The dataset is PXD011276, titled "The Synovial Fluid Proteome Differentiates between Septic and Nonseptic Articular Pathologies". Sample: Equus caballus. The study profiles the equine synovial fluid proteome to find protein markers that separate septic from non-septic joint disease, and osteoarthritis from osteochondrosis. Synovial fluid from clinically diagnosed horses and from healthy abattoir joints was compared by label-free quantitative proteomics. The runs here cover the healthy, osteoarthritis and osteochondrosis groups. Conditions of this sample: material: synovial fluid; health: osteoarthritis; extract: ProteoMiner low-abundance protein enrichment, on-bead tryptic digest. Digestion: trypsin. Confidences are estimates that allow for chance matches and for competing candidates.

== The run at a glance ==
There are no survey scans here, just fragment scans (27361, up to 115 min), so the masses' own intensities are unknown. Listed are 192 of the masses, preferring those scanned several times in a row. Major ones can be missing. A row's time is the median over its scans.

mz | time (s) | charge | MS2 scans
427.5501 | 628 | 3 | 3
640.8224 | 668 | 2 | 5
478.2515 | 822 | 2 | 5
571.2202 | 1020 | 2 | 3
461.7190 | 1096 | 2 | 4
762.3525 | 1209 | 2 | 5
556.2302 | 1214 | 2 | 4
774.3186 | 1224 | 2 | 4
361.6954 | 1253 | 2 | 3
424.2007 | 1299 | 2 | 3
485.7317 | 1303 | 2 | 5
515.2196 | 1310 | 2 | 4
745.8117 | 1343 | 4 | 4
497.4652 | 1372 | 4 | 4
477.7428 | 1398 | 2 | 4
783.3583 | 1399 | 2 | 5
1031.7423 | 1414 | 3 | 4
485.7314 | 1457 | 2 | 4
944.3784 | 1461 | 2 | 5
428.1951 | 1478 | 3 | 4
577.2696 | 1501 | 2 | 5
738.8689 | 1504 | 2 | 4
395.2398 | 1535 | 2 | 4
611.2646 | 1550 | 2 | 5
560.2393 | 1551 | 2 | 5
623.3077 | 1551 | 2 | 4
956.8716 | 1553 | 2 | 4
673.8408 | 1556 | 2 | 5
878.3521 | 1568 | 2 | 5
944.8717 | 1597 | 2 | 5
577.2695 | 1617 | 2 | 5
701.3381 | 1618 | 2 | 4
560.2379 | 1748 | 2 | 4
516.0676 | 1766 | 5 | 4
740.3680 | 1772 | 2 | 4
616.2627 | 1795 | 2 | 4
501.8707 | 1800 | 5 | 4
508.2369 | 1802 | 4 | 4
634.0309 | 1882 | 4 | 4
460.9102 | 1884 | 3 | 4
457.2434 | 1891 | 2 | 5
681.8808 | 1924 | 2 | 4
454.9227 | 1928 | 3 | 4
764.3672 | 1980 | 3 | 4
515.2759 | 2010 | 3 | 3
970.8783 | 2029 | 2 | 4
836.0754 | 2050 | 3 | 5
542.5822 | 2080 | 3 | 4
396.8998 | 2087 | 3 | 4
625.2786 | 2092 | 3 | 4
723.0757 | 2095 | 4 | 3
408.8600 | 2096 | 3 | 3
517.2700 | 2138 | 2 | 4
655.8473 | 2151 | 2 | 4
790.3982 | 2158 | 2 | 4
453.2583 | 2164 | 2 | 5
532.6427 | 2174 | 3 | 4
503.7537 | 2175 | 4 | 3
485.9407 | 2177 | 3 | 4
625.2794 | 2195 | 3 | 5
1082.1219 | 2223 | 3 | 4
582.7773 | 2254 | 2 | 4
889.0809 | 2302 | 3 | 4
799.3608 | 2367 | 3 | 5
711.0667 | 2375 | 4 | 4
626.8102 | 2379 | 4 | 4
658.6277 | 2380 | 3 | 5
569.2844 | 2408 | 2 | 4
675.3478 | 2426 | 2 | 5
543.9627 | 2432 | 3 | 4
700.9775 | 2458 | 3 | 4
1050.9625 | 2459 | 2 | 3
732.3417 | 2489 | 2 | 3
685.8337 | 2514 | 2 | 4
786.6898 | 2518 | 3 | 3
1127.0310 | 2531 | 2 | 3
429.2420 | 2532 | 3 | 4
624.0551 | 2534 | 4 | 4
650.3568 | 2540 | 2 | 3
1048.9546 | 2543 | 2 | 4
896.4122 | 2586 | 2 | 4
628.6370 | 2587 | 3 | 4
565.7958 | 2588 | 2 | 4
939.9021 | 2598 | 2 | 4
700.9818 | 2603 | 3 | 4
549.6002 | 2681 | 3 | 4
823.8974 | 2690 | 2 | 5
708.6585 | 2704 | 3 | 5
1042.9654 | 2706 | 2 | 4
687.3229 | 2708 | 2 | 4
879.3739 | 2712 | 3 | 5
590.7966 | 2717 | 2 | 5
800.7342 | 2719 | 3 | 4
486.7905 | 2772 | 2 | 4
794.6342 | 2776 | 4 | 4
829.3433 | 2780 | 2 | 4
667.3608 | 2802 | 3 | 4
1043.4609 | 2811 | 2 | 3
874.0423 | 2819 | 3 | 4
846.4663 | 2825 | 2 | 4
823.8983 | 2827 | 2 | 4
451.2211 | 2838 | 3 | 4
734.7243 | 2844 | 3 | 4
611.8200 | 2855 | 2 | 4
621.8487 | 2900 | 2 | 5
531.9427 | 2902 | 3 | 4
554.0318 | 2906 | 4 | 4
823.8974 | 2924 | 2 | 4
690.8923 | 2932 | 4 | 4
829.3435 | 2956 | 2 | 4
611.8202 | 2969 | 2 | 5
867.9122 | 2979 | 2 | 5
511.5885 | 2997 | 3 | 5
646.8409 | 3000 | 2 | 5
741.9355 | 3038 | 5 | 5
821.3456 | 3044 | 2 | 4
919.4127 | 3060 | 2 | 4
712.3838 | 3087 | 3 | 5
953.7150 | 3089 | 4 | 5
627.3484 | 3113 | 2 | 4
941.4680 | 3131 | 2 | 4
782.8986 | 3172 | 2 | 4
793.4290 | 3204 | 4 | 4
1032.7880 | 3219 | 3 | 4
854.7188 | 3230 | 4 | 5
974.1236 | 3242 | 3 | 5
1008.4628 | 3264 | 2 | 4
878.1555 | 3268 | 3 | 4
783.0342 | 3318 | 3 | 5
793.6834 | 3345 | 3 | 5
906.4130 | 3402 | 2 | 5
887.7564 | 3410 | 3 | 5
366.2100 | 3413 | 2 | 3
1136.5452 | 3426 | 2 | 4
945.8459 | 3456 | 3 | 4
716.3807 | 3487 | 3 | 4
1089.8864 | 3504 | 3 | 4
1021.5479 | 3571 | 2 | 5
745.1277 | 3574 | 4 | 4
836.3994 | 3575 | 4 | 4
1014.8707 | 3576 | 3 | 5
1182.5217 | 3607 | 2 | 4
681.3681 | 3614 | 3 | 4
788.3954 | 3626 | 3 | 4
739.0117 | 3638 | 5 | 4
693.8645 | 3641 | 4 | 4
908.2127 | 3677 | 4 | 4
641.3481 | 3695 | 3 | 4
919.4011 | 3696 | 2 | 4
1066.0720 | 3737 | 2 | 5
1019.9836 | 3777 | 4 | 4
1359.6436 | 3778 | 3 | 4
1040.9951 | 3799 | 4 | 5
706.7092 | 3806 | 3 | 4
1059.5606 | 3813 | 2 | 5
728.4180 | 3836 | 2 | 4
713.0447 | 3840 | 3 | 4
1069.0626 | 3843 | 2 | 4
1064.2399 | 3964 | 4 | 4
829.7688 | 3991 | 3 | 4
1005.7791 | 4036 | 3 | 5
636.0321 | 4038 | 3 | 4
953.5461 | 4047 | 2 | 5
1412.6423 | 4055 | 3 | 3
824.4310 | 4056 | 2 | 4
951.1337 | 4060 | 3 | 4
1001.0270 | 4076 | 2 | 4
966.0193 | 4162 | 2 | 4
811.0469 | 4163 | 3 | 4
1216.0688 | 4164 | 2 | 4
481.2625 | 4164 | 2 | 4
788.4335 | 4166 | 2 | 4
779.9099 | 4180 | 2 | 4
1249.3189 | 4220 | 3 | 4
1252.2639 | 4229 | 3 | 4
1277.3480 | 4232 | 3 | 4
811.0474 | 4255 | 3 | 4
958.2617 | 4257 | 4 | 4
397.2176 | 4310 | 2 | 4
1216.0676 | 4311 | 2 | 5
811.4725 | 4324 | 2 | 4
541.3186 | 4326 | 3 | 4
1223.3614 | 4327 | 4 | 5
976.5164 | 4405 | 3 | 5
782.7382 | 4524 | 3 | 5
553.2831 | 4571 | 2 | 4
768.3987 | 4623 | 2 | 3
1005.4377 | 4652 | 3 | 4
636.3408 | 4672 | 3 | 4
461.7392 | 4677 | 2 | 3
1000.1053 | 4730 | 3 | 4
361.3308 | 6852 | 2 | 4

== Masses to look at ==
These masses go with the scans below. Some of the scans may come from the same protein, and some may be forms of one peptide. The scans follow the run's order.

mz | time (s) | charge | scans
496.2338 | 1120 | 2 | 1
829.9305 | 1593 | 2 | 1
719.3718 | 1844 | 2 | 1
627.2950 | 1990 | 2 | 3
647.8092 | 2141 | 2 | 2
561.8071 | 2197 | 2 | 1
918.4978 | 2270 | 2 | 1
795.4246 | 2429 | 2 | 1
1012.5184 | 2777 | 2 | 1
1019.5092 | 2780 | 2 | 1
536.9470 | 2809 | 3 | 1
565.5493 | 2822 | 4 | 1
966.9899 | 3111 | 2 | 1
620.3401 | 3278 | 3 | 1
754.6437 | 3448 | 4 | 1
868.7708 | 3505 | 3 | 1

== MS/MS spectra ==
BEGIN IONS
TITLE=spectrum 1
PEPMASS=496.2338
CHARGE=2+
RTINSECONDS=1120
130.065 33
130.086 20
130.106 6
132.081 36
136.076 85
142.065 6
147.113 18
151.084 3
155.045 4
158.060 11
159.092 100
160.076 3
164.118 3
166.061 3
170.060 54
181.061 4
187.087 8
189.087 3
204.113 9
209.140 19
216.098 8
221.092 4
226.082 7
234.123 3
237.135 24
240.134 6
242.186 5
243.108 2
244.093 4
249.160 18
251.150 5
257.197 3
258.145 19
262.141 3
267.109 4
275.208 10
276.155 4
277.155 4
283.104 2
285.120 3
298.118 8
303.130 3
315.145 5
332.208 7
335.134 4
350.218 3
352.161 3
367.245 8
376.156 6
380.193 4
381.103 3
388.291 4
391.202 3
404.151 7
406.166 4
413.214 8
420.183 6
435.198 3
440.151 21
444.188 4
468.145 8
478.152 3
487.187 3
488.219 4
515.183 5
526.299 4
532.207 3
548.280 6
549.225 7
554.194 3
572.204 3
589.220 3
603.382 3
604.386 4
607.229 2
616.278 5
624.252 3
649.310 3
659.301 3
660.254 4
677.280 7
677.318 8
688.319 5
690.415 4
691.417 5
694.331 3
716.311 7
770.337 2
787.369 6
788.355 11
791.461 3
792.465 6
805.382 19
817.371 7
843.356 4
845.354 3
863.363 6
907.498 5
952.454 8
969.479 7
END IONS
Putative peptide: WQELHEK and a sodium ion in place of a proton (+21.982 Da), position not fixed by the fragments
Match probability: 90%
Protein: Apolipoprotein A-I (APOA1, A0A9L0RR06)
Annotated peaks: 130.09 is y1-NH3, 147.11 is y1, 159.09 is imm W, 258.15 is y2-H2O, 276.16 is y2, 298.12 is b2-NH3, 315.15 is b2, 380.19 is int. LHE, 413.21 is y3, 526.30 is y4, 677.32 is y5, 688.32 is a5, 716.31 is b5, 787.37 is y6-H2O, 788.36 is y6-NH3, 805.38 is y6, 845.35 is b6

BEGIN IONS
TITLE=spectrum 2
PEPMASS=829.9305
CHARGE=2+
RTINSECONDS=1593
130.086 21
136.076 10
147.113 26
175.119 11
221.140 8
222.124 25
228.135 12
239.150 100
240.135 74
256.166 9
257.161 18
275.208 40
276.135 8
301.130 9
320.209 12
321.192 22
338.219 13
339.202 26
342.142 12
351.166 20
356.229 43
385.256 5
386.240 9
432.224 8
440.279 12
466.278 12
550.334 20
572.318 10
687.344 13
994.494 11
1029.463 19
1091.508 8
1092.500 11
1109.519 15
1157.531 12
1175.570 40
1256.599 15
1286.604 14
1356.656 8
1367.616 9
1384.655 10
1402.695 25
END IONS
Putative peptide: QKVQPYLDDFQKK and a sodium ion in place of a proton (+21.982 Da), position not fixed by the fragments
Match probability: 90%
Protein: Apolipoprotein A-I (APOA1, A0A9L0RR06)
Annotated peaks: 130.09 is y1-NH3, 136.08 is imm Y, 147.11 is y1, 228.14 is int. VQ, 239.15 is b2-H2O, 240.14 is b2-NH3, 257.16 is b2, 275.21 is y2, 276.14 is int. FQ, 338.22 is b3-H2O, 339.20 is b3-NH3, 356.23 is b3, 385.26 is y3-H2O, 386.24 is y3-NH3, 466.28 is b4-H2O, 550.33 is y4, 994.49 is b8, 1091.51 is b9-H2O, 1092.50 is b9-NH3, 1109.52 is b9, 1175.57 is y9, 1256.60 is b10, 1286.60 is y10-NH3, 1356.66 is a11, 1367.62 is b11-NH3, 1384.66 is b11, 1402.70 is y11

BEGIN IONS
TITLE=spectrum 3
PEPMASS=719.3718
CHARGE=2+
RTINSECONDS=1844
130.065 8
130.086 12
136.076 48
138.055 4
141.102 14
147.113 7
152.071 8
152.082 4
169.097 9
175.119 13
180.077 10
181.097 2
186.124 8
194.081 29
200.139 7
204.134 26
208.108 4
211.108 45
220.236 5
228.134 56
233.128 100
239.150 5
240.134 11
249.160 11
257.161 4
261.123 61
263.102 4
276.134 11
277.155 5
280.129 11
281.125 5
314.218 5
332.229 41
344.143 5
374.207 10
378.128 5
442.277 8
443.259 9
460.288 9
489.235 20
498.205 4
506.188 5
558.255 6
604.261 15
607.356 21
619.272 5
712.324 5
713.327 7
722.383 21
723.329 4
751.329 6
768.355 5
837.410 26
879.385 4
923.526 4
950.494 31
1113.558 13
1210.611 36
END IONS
Putative peptide: VQPYLDDFQK(cam)K
Match probability: 45%
Other candidates: VQPYLDDFQKK(cam) 30%
Protein: Apolipoprotein A-I (APOA1, A0A9L0RR06), if the peptide is right
Annotated peaks, taking the likeliest candidate: 130.09 is y1-NH3, 136.08 is imm Y, 147.11 is y1, 200.14 is a2, 211.11 is b2-NH3, 228.13 is b2, 233.13 is int. PY-CO, 249.16 is int. YL-CO, 261.12 is int. PY, 263.10 is int. DF, 276.13 is int. FQ, 277.16 is int. YL, 314.22 is y2-H2O, 332.23 is y2, 344.14 is int. LDD, 374.21 is int. PYL, 378.13 is int. DDF, 442.28 is y3-H2O, 443.26 is y3-NH3, 460.29 is y3, 489.24 is int. PYLD, 506.19 is int. DDFQ, 604.26 is int. PYLDD, 607.36 is y4, 722.38 is y5, 751.33 is int. PYLDDF, 837.41 is y6, 950.49 is y7, 1113.56 is y8, 1210.61 is y9

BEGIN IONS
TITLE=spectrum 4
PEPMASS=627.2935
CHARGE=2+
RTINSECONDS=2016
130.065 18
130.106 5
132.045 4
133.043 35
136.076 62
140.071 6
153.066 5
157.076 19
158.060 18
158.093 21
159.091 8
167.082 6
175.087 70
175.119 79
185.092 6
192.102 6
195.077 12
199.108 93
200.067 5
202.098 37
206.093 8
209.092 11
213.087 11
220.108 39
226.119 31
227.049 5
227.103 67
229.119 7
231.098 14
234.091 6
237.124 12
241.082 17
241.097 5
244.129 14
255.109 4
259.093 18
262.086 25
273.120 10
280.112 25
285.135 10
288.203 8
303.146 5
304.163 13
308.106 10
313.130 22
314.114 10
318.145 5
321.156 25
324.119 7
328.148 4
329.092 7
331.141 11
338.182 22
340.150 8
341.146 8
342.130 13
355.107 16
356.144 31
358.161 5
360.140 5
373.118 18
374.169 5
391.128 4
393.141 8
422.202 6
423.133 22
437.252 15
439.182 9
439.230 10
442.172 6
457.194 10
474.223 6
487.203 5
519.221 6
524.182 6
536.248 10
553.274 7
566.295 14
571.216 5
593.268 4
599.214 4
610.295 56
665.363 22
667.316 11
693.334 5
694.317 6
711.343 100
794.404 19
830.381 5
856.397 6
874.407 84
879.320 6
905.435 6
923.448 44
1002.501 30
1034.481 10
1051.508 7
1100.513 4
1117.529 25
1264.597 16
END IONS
Putative peptide: W(ox)QEEVEVYR
Match probability: 90%
Protein: Apolipoprotein A-I (APOA1, A0A9L0RR06)
Annotated peaks: 136.08 is imm Y, 158.09 is y1-NH3, 159.09 is imm W, 175.09 is a1, 175.12 is y1, 303.15 is a2, 313.13 is b2-H2O, 314.11 is b2-NH3, 321.16 is y2-NH3, 331.14 is b2, 338.18 is y2, 340.15 is int. EEV-H2O, 358.16 is int. EEV, 437.25 is y3, 442.17 is b3-H2O, 487.20 is int. EEVE, 566.30 is y4, 571.22 is b4-H2O, 665.36 is y5, 794.40 is y6, 905.44 is y7-H2O, 923.45 is y7, 1034.48 is y8-NH3, 1051.51 is y8

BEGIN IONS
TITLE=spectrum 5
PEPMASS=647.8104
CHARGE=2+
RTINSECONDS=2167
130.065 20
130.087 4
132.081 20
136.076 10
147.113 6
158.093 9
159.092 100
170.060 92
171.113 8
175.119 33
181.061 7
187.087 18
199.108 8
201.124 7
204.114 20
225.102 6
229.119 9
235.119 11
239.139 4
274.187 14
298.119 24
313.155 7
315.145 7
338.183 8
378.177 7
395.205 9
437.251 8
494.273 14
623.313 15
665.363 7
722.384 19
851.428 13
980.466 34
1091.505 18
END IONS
Compared with scan 4, this peptide measures about 41.03 Da heavier. Recurring here: scan 4's y1, y2 and y3.
Putative peptide: WQEEVE(cam)VYR
Match probability: 65%
Protein: Apolipoprotein A-I (APOA1, A0A9L0RR06), if the peptide is right
Annotated peaks: 136.08 is imm Y, 158.09 is y1-NH3, 159.09 is imm W, 175.12 is y1, 201.12 is int. EV-CO, 229.12 is int. EV, 298.12 is b2-NH3, 315.15 is b2, 338.18 is y2, 437.25 is y3, 623.31 is y4, 722.38 is y5, 851.43 is y6, 980.47 is y7, 1091.51 is y8-NH3

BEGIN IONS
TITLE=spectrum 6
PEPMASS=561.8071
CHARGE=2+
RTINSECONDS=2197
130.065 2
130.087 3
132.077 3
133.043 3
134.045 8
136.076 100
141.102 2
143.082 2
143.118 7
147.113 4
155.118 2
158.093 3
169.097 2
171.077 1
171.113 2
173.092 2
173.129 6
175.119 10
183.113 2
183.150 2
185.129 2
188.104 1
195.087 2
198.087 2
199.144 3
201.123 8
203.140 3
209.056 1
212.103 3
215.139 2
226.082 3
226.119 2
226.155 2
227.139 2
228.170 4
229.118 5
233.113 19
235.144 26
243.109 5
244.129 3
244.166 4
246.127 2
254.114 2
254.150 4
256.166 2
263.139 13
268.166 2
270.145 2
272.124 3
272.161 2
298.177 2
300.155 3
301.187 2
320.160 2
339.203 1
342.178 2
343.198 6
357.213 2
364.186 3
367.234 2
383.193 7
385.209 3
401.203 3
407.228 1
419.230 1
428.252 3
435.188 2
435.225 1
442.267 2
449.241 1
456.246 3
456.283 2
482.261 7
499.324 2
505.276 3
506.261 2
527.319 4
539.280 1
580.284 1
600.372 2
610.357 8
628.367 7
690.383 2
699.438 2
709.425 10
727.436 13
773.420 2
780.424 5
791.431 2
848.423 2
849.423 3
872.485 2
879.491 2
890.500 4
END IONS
Putative peptide: VKDLATVYVD
Match probability: 99%
Protein: Apolipoprotein A-I (APOA1, A0A9L0RR06)
Annotated peaks: 134.05 is y1, 136.08 is imm Y, 173.09 is int. AT, 173.13 is int. TV-CO, 183.11 is int. TV-H2O, 185.13 is int. LA, 201.12 is int. TV, 228.17 is b2, 229.12 is int. DL, 233.11 is y2, 235.14 is int. VY-CO, 244.13 is int. KD, 254.15 is int. ATV-H2O, 263.14 is int. VY, 272.16 is int. ATV, 300.16 is int. DLA, 343.20 is b3, 357.21 is int. KDL, 364.19 is int. TVY, 401.20 is int. DLAT, 428.25 is int. KDLA, 435.23 is int. ATVY, 456.28 is b4, 499.32 is a5, 527.32 is b5, 600.37 is a6, 610.36 is b6-H2O, 628.37 is b6, 699.44 is a7, 709.43 is b7-H2O, 727.44 is b7, 872.49 is b8-H2O, 890.50 is b8

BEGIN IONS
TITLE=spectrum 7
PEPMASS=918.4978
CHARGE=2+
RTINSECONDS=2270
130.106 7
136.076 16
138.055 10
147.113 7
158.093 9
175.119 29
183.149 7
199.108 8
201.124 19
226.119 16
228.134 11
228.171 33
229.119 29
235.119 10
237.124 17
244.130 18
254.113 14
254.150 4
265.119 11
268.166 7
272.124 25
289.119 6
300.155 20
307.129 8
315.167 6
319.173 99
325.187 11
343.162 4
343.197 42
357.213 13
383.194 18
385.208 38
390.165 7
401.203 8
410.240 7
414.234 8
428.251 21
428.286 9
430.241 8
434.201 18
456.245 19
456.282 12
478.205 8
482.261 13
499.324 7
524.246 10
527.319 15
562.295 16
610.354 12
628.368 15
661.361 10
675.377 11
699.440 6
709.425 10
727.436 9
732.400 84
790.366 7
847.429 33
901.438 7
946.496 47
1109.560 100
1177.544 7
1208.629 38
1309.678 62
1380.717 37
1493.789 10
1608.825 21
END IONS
Against scan 6, this peptide measures about 713.38 Da heavier. Shared peaks include scan 6's b2, b3, b4, b5, b6 and b7. Moved by the same mass: scan 6's y1 to 847.43 (y8 here), y2 to 946.50 (y9 here).
Putative peptide: VKDLATVYVDAVKDSGR
Match probability: 99%
Protein: Apolipoprotein A-I (APOA1, A0A9L0RR06)
Annotated peaks: 136.08 is imm Y, 158.09 is y1-NH3, 175.12 is y1, 201.12 is int. TV, 228.17 is b2, 229.12 is int. DL, 244.13 is int. KD, 300.16 is int. DLA, 319.17 is y3, 325.19 is b3-H2O, 343.20 is b3, 357.21 is int. KDL, 385.21 is int. VDAV, 401.20 is int. DLAT, 414.23 is int. DAVK, 428.25 is int. KDLA, 428.29 is a4, 434.20 is y4, 456.28 is b4, 499.32 is a5, 527.32 is b5, 562.30 is y5, 610.35 is b6-H2O, 628.37 is b6, 661.36 is y6, 699.44 is a7, 709.43 is b7-H2O, 727.44 is b7, 732.40 is y7, 847.43 is y8, 946.50 is y9, 1109.56 is y10, 1208.63 is y11, 1309.68 is y12, 1380.72 is y13, 1493.79 is y14, 1608.83 is y15

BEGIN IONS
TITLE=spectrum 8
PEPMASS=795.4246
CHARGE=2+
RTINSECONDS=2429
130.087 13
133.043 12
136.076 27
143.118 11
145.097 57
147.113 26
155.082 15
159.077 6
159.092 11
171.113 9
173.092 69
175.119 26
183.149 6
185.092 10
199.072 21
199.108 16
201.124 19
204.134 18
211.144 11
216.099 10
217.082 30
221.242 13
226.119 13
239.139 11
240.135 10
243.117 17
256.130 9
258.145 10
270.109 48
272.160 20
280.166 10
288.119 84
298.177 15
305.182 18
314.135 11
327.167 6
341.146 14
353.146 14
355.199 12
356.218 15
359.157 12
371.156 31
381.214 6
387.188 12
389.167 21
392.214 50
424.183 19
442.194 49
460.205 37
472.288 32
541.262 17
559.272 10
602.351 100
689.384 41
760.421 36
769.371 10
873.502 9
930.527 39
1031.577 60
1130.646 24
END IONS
Putative peptide: TADTAVTGLASPLSTGK
Match probability: 99%
Protein: Collagen alpha-1(XV) chain (COL15A1, F6Q947)
Annotated peaks: 130.09 is y1-NH3, 143.12 is int. AV-CO, 145.10 is a2, 147.11 is y1, 155.08 is b2-H2O, 159.08 is int. TG, 171.11 is int. AV, 173.09 is b2, 183.15 is int. PL-CO, 185.09 is int. SP, 199.07 is int. DT-H2O, 201.12 is int. VT, 204.13 is y2, 211.14 is int. PL, 217.08 is int. DT, 240.14 is int. VTG-H2O, 256.13 is int. ASP, 258.15 is int. VTG, 270.11 is b3-H2O, 272.16 is int. TAV, 280.17 is int. SPL-H2O, 288.12 is b3, 298.18 is int. SPL, 305.18 is y3, 359.16 is int. ADTA, 371.16 is b4-H2O, 387.19 is int. DTAV, 389.17 is b4, 392.21 is y4, 442.19 is b5-H2O, 460.21 is b5, 541.26 is b6-H2O, 559.27 is b6, 602.35 is y6, 689.38 is y7, 760.42 is y8, 873.50 is y9, 930.53 is y10, 1031.58 is y11, 1130.65 is y12

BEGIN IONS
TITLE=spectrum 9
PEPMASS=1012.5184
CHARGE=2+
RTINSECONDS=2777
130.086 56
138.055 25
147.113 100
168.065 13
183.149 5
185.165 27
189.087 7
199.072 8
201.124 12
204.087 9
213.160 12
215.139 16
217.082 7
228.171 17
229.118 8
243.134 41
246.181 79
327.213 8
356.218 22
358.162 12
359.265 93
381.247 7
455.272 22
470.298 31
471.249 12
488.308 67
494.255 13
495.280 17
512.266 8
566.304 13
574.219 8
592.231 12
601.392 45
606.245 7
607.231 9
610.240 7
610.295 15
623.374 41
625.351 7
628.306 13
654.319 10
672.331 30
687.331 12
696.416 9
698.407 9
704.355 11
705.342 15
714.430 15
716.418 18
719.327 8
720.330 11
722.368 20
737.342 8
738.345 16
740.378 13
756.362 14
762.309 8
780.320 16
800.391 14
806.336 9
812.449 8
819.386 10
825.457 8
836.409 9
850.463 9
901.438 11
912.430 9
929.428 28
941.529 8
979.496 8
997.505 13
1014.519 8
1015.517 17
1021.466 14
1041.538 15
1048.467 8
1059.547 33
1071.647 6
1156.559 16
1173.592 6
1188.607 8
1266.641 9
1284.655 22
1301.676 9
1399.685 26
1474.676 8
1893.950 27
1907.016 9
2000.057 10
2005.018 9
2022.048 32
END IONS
Putative peptide: DTEGLRQELNKDLELVK plus an aluminium ion in place of three protons (+23.958 Da), site not determined
Match probability: 90%
Protein: Apolipoprotein A-I (APOA1, A0A9L0RR06)
Annotated peaks: 130.09 is y1-NH3, 147.11 is y1, 189.09 is a2, 199.07 is b2-H2O, 217.08 is b2, 228.17 is y2-H2O, 246.18 is y2, 327.21 is int. GLR, 359.27 is y3, 455.27 is int. GLRQ, 494.26 is y4-H2O, 512.27 is y4, 625.35 is y5, 654.32 is b6-H2O, 672.33 is b6, 722.37 is y6-H2O, 740.38 is y6, 800.39 is b7, 850.46 is y7-H2O, 901.44 is a8, 929.43 is b8, 1156.56 is b10, 1266.64 is b11-H2O, 1284.66 is b11, 1399.69 is b12

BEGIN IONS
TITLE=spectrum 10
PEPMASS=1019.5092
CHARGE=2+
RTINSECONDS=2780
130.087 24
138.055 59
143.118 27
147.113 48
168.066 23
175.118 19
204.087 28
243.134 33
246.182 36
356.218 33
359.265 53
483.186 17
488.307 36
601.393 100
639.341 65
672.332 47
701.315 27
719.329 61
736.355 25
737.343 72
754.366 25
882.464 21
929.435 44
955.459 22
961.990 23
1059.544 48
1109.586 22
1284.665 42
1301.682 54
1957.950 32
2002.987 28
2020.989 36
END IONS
Against scan 9, the neutral mass is about 13.98 Da heavier. Recurring here: scan 9's b6, b8, b11, y1, y2 and y3. Moved by the same mass: scan 9's y6 to 754.37.
Putative peptide: DTEGLRQELNKDLELVK, carrying a calcium ion in place of two protons (+37.947 Da) at an undetermined site
Match probability: 90%
Protein: Apolipoprotein A-I (APOA1, A0A9L0RR06)
Annotated peaks: 130.09 is y1-NH3, 147.11 is y1, 243.13 is int. EL, 246.18 is y2, 356.22 is int. LEL, 359.27 is y3, 488.31 is y4, 601.39 is y5, 672.33 is b6, 719.33 is b12^2, 736.36 is y6-H2O, 737.34 is y6-NH3, 754.37 is y6, 882.46 is y7, 929.44 is b8, 961.99 is y16^2, 1109.59 is y9, 1284.67 is b11

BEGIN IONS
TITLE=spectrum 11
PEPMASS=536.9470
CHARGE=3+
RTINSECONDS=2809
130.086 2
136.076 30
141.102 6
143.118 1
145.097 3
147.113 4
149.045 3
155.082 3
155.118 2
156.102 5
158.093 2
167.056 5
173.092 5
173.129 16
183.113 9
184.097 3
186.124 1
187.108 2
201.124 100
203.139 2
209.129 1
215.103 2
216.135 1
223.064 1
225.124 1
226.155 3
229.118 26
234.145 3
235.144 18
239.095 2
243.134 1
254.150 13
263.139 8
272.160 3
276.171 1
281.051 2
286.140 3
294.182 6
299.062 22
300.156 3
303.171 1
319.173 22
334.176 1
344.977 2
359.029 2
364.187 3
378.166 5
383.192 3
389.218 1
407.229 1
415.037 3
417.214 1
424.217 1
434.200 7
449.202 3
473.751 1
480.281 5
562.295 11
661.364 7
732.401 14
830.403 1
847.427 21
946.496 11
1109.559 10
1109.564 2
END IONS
Compared with scan 7, the neutral mass is about 227.16 Da lighter. Recurring here: that scan's y3, y4, y5, y6, y7, y8, y9 and y10. Shifted by that mass: scan 7's b4 to 229.12 (b2 here), b5 to 300.16 (b3 here).
Putative peptide: DLATVYVDAVKDSGR
Match probability: 99%
Protein: Apolipoprotein A-I (APOA1, A0A9L0RR06)
Annotated peaks: 136.08 is imm Y, 145.10 is int. AT-CO, 155.08 is int. AT-H2O, 158.09 is y1-NH3, 173.09 is int. AT, 187.11 is int. VD-CO, 201.12 is a2, 215.10 is int. VD, 229.12 is b2, 235.14 is int. VY-CO, 263.14 is int. VY, 272.16 is a3, 286.14 is int. VDA, 300.16 is b3, 319.17 is y3, 364.19 is int. TVY, 378.17 is int. YVD, 383.19 is b4-H2O, 424.22 is y8^2, 434.20 is y4, 449.20 is int. YVDA, 473.75 is y9^2, 562.30 is y5, 661.36 is y6, 732.40 is y7, 830.40 is y8-NH3, 847.43 is y8, 946.50 is y9, 1109.56 is y10

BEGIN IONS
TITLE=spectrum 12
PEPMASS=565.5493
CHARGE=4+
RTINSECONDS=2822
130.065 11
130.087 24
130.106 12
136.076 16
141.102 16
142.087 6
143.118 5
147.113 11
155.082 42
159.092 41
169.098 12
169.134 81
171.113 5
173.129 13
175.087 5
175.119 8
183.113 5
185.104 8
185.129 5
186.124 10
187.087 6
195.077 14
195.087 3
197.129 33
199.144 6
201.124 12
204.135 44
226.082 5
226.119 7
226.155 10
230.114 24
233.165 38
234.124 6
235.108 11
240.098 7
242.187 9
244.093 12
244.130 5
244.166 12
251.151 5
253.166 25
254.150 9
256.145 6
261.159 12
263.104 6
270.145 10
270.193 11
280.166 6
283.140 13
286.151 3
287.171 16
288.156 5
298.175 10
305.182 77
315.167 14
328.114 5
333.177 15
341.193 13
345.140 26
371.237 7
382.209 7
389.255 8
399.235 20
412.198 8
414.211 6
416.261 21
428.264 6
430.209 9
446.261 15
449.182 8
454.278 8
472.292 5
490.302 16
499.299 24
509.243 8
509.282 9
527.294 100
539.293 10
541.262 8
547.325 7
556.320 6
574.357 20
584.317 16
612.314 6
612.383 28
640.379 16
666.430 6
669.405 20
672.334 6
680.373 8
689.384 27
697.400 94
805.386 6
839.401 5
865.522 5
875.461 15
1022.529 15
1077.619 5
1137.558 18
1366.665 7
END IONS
Putative peptide: LREQLGPVTQDFWDKLEK(cam)
Match probability: 40%
Other candidates: LREQLGPVTQDFWDKLE(cam)K 35%
Protein: Apolipoprotein A-I (APOA1, A0A9L0RR06), if the peptide is right
Annotated peaks, taking the likeliest candidate: 159.09 is imm W, 186.12 is y1-H2O, 204.14 is y1, 253.17 is b2-NH3, 254.15 is int. GPV, 270.19 is b2, 280.17 is int. PVT-H2O, 298.18 is int. PVT, 315.17 is y2-H2O, 333.18 is y2, 345.14 is int. TQD, 371.24 is a3, 382.21 is b3-NH3, 399.24 is b3, 414.21 is int. REQ, 430.21 is int. WDK, 446.26 is y3, 449.18 is int. DFW, 499.30 is a4, 509.28 is b4-H2O, 527.29 is b4, 541.26 is int. PVTQD, 574.36 is y4, 612.38 is a5, 640.38 is b5, 669.41 is a6, 680.37 is b6-NH3, 689.38 is y5, 697.40 is b6, 875.46 is y6, 1022.53 is y7, 1137.56 is y8, 1366.67 is y10

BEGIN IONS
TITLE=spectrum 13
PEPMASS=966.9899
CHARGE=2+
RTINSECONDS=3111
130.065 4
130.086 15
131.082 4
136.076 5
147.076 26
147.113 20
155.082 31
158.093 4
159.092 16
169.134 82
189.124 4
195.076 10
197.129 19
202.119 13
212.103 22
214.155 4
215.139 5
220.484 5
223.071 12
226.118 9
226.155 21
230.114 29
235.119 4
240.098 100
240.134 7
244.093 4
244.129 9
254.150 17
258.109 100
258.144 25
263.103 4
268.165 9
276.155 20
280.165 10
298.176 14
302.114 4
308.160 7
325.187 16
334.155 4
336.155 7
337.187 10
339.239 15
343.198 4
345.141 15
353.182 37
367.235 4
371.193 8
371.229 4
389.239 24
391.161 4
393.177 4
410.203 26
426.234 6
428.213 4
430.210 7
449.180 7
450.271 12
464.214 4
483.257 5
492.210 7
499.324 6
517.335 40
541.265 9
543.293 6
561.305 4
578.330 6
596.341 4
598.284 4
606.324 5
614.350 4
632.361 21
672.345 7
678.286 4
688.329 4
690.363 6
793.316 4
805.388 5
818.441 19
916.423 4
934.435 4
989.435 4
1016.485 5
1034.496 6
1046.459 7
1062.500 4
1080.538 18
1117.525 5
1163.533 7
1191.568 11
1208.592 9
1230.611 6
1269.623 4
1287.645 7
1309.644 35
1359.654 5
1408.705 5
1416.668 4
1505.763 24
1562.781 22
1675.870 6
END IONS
Putative peptide: EQLGPVTQDFWDKLEK
Match probability: 99%
Protein: Apolipoprotein A-I (APOA1, A0A9L0RR06)
Annotated peaks: 130.09 is y1-NH3, 147.11 is y1, 155.08 is int. GP, 159.09 is imm W, 169.13 is int. PV-CO, 197.13 is int. PV, 230.11 is a2, 240.10 is b2-H2O, 244.09 is int. QD, 244.13 is int. DK, 254.15 is int. GPV, 258.11 is b2, 258.14 is y2-H2O, 263.10 is int. DF, 268.17 is int. LGP, 276.16 is y2, 280.17 is int. PVT-H2O, 298.18 is int. PVT, 302.11 is int. WD, 334.16 is int. FW, 343.20 is a3, 345.14 is int. TQD, 353.18 is b3-H2O, 367.24 is int. LGPV, 371.19 is b3, 371.23 is y3-H2O, 389.24 is y3, 391.16 is int. QDF, 410.20 is b4-H2O, 426.23 is int. PVTQ, 428.21 is b4, 430.21 is int. WDK, 449.18 is int. DFW, 492.21 is int. TQDF, 499.32 is y4-H2O, 517.34 is y4, 541.27 is int. PVTQD, 543.29 is int. WDKL, 606.32 is b6-H2O, 614.35 is y5-H2O, 632.36 is y5, 688.33 is int. PVTQDF, 818.44 is y6, 1080.54 is y8, 1191.57 is y9-NH3, 1208.59 is y9, 1309.64 is y10, 1408.71 is y11, 1505.76 is y12, 1562.78 is y13, 1675.87 is y14

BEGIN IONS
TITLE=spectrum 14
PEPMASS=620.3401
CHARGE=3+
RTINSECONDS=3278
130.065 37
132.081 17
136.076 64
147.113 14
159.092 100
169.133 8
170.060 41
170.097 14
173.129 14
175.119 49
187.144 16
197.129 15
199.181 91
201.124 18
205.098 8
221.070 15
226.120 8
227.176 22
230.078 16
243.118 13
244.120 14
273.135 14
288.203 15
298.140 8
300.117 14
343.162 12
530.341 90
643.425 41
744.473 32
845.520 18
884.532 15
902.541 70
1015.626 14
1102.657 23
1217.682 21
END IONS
Putative peptide: LLDNWDSLGTTLGK(cam)LR
Match probability: 75%
Protein: Apolipoprotein A-I (APOA1, A0A9L0RR06), if the peptide is right
Annotated peaks: 159.09 is imm W, 173.13 is int. SL-CO, 175.12 is y1, 199.18 is a2, 201.12 is int. SL, 227.18 is b2, 230.08 is int. DN, 288.20 is y2, 343.16 is int. LDN, 530.34 is y4, 643.43 is y5, 744.47 is y6, 845.52 is y7, 884.53 is y8-H2O, 902.54 is y8, 1015.63 is y9, 1102.66 is y10, 1217.68 is y11

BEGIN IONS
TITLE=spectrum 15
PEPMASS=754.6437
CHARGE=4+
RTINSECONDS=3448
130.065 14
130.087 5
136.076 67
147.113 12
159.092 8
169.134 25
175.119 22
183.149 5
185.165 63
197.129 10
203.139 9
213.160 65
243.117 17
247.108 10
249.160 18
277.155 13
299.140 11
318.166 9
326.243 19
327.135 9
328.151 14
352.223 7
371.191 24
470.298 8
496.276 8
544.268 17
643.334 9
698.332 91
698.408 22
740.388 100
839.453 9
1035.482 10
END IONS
Putative peptide: VILYYTEPGSQVSHEAAAFLVPVMTHR
Match probability: 90%
Protein: Collagen alpha-1(XV) chain (COL15A1, F6Q947)
Annotated peaks: 136.08 is imm Y, 169.13 is int. VP-CO, 175.12 is y1, 185.17 is a2, 197.13 is int. VP, 213.16 is b2, 249.16 is int. LY-CO, 277.16 is int. LY, 299.14 is int. YY-CO, 326.24 is b3, 327.14 is int. YY, 328.15 is int. TEP, 544.27 is y4, 643.33 is y5, 740.39 is y6, 839.45 is y7

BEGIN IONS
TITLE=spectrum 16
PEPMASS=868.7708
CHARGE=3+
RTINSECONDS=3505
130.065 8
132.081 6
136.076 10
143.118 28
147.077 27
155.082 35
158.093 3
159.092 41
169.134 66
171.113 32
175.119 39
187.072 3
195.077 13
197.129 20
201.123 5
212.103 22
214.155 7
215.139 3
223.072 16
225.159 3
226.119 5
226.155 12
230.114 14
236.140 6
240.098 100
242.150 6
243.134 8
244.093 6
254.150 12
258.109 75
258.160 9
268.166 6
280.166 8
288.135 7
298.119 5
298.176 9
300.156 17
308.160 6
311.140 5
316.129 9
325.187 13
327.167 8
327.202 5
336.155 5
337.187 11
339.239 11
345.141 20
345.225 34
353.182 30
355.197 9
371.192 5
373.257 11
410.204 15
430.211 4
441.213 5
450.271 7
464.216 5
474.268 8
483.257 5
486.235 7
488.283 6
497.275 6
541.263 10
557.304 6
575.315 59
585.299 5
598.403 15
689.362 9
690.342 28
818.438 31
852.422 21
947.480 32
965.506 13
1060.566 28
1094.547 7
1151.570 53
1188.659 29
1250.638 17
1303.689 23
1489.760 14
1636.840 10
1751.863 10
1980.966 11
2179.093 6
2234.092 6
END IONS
Compared with scan 13, this peptide measures about 671.33 Da heavier. The peaks in common include that scan's b2 and b3. Moved by the same mass: scan 13's y1 to 818.44 (y7 here), y2 to 947.48 (y8 here), y3 to 1060.57 (y9 here), y4 to 1188.66 (y10 here), y5 to 1303.69 (y11 here).
Putative peptide: EQLGPVTQDFWDKLEKDTEGLR
Match probability: 99%
Protein: Apolipoprotein A-I (APOA1, A0A9L0RR06)
Annotated peaks: 143.12 is int. LG-CO, 155.08 is int. GP, 158.09 is y1-NH3, 159.09 is imm W, 169.13 is int. PV-CO, 171.11 is int. LG, 175.12 is y1, 187.07 is int. EG, 197.13 is int. PV, 201.12 is int. VT, 214.16 is int. QL-CO, 215.14 is int. LE-CO, 230.11 is a2, 240.10 is b2-H2O, 242.15 is int. QL, 243.13 is int. LE, 244.09 is int. QD, 254.15 is int. GPV, 258.11 is b2, 268.17 is int. LGP, 280.17 is int. PVT-H2O, 298.18 is int. PVT, 300.16 is int. EGL, 345.14 is int. TQD, 345.23 is y3, 353.18 is b3-H2O, 355.20 is int. GPVT, 371.19 is b3, 410.20 is b4-H2O, 430.21 is int. WDK, 474.27 is y4, 541.26 is int. PVTQD, 557.30 is y5-H2O, 575.32 is y5, 690.34 is y6, 818.44 is y7, 947.48 is y8, 1060.57 is y9, 1188.66 is y10, 1303.69 is y11, 1489.76 is y12, 1636.84 is y13, 1751.86 is y14, 1980.97 is y16, 2234.09 is y19

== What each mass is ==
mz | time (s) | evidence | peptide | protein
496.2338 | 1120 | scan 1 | WQELHEK and a sodium ion in place of a proton (+21.982 Da), position not fixed by the fragments | APOA1
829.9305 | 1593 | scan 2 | QKVQPYLDDFQKK plus a sodium ion in place of a proton (+21.982 Da), site not determined | APOA1
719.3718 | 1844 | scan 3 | VQPYLDDFQK(cam)K (only a guess) | APOA1, if the peptide is right
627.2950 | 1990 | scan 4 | W(ox)QEEVEVYR | APOA1
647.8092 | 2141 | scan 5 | WQEEVE(cam)VYR (uncertain) | APOA1, if the peptide is right
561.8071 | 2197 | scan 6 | VKDLATVYVD | APOA1
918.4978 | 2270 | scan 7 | VKDLATVYVDAVKDSGR | APOA1
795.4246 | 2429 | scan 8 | TADTAVTGLASPLSTGK | COL15A1
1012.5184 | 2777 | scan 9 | DTEGLRQELNKDLELVK, carrying an aluminium ion in place of three protons (+23.958 Da) at an undetermined site | APOA1
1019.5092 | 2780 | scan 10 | DTEGLRQELNKDLELVK with a calcium ion in place of two protons (+37.947 Da) (unlocalised) | APOA1
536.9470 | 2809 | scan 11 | DLATVYVDAVKDSGR | APOA1
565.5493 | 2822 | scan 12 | LREQLGPVTQDFWDKLEK(cam) (only a guess) | APOA1, if the peptide is right
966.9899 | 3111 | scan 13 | EQLGPVTQDFWDKLEK | APOA1
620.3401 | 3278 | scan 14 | LLDNWDSLGTTLGK(cam)LR (uncertain) | APOA1, if the peptide is right
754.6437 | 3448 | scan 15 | VILYYTEPGSQVSHEAAAFLVPVMTHR | COL15A1
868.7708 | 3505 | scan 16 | EQLGPVTQDFWDKLEKDTEGLR | APOA1

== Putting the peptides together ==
- Scans 1, 2, 4, 6, 7, 9, 10, 11, 13 and 16: 9 peptides of Apolipoprotein A-I (APOA1, A0A9L0RR06). These scans cover residues 34-50, 85-139 and 142-148 of its 251 residues. Scans 3, 5, 12 and 14 may belong here too.
- Scans 8 and 15: 2 peptides of Collagen alpha-1(XV) chain (COL15A1, F6Q947). These scans cover residues 133-159 and 1344-1360 of its 1388 residues.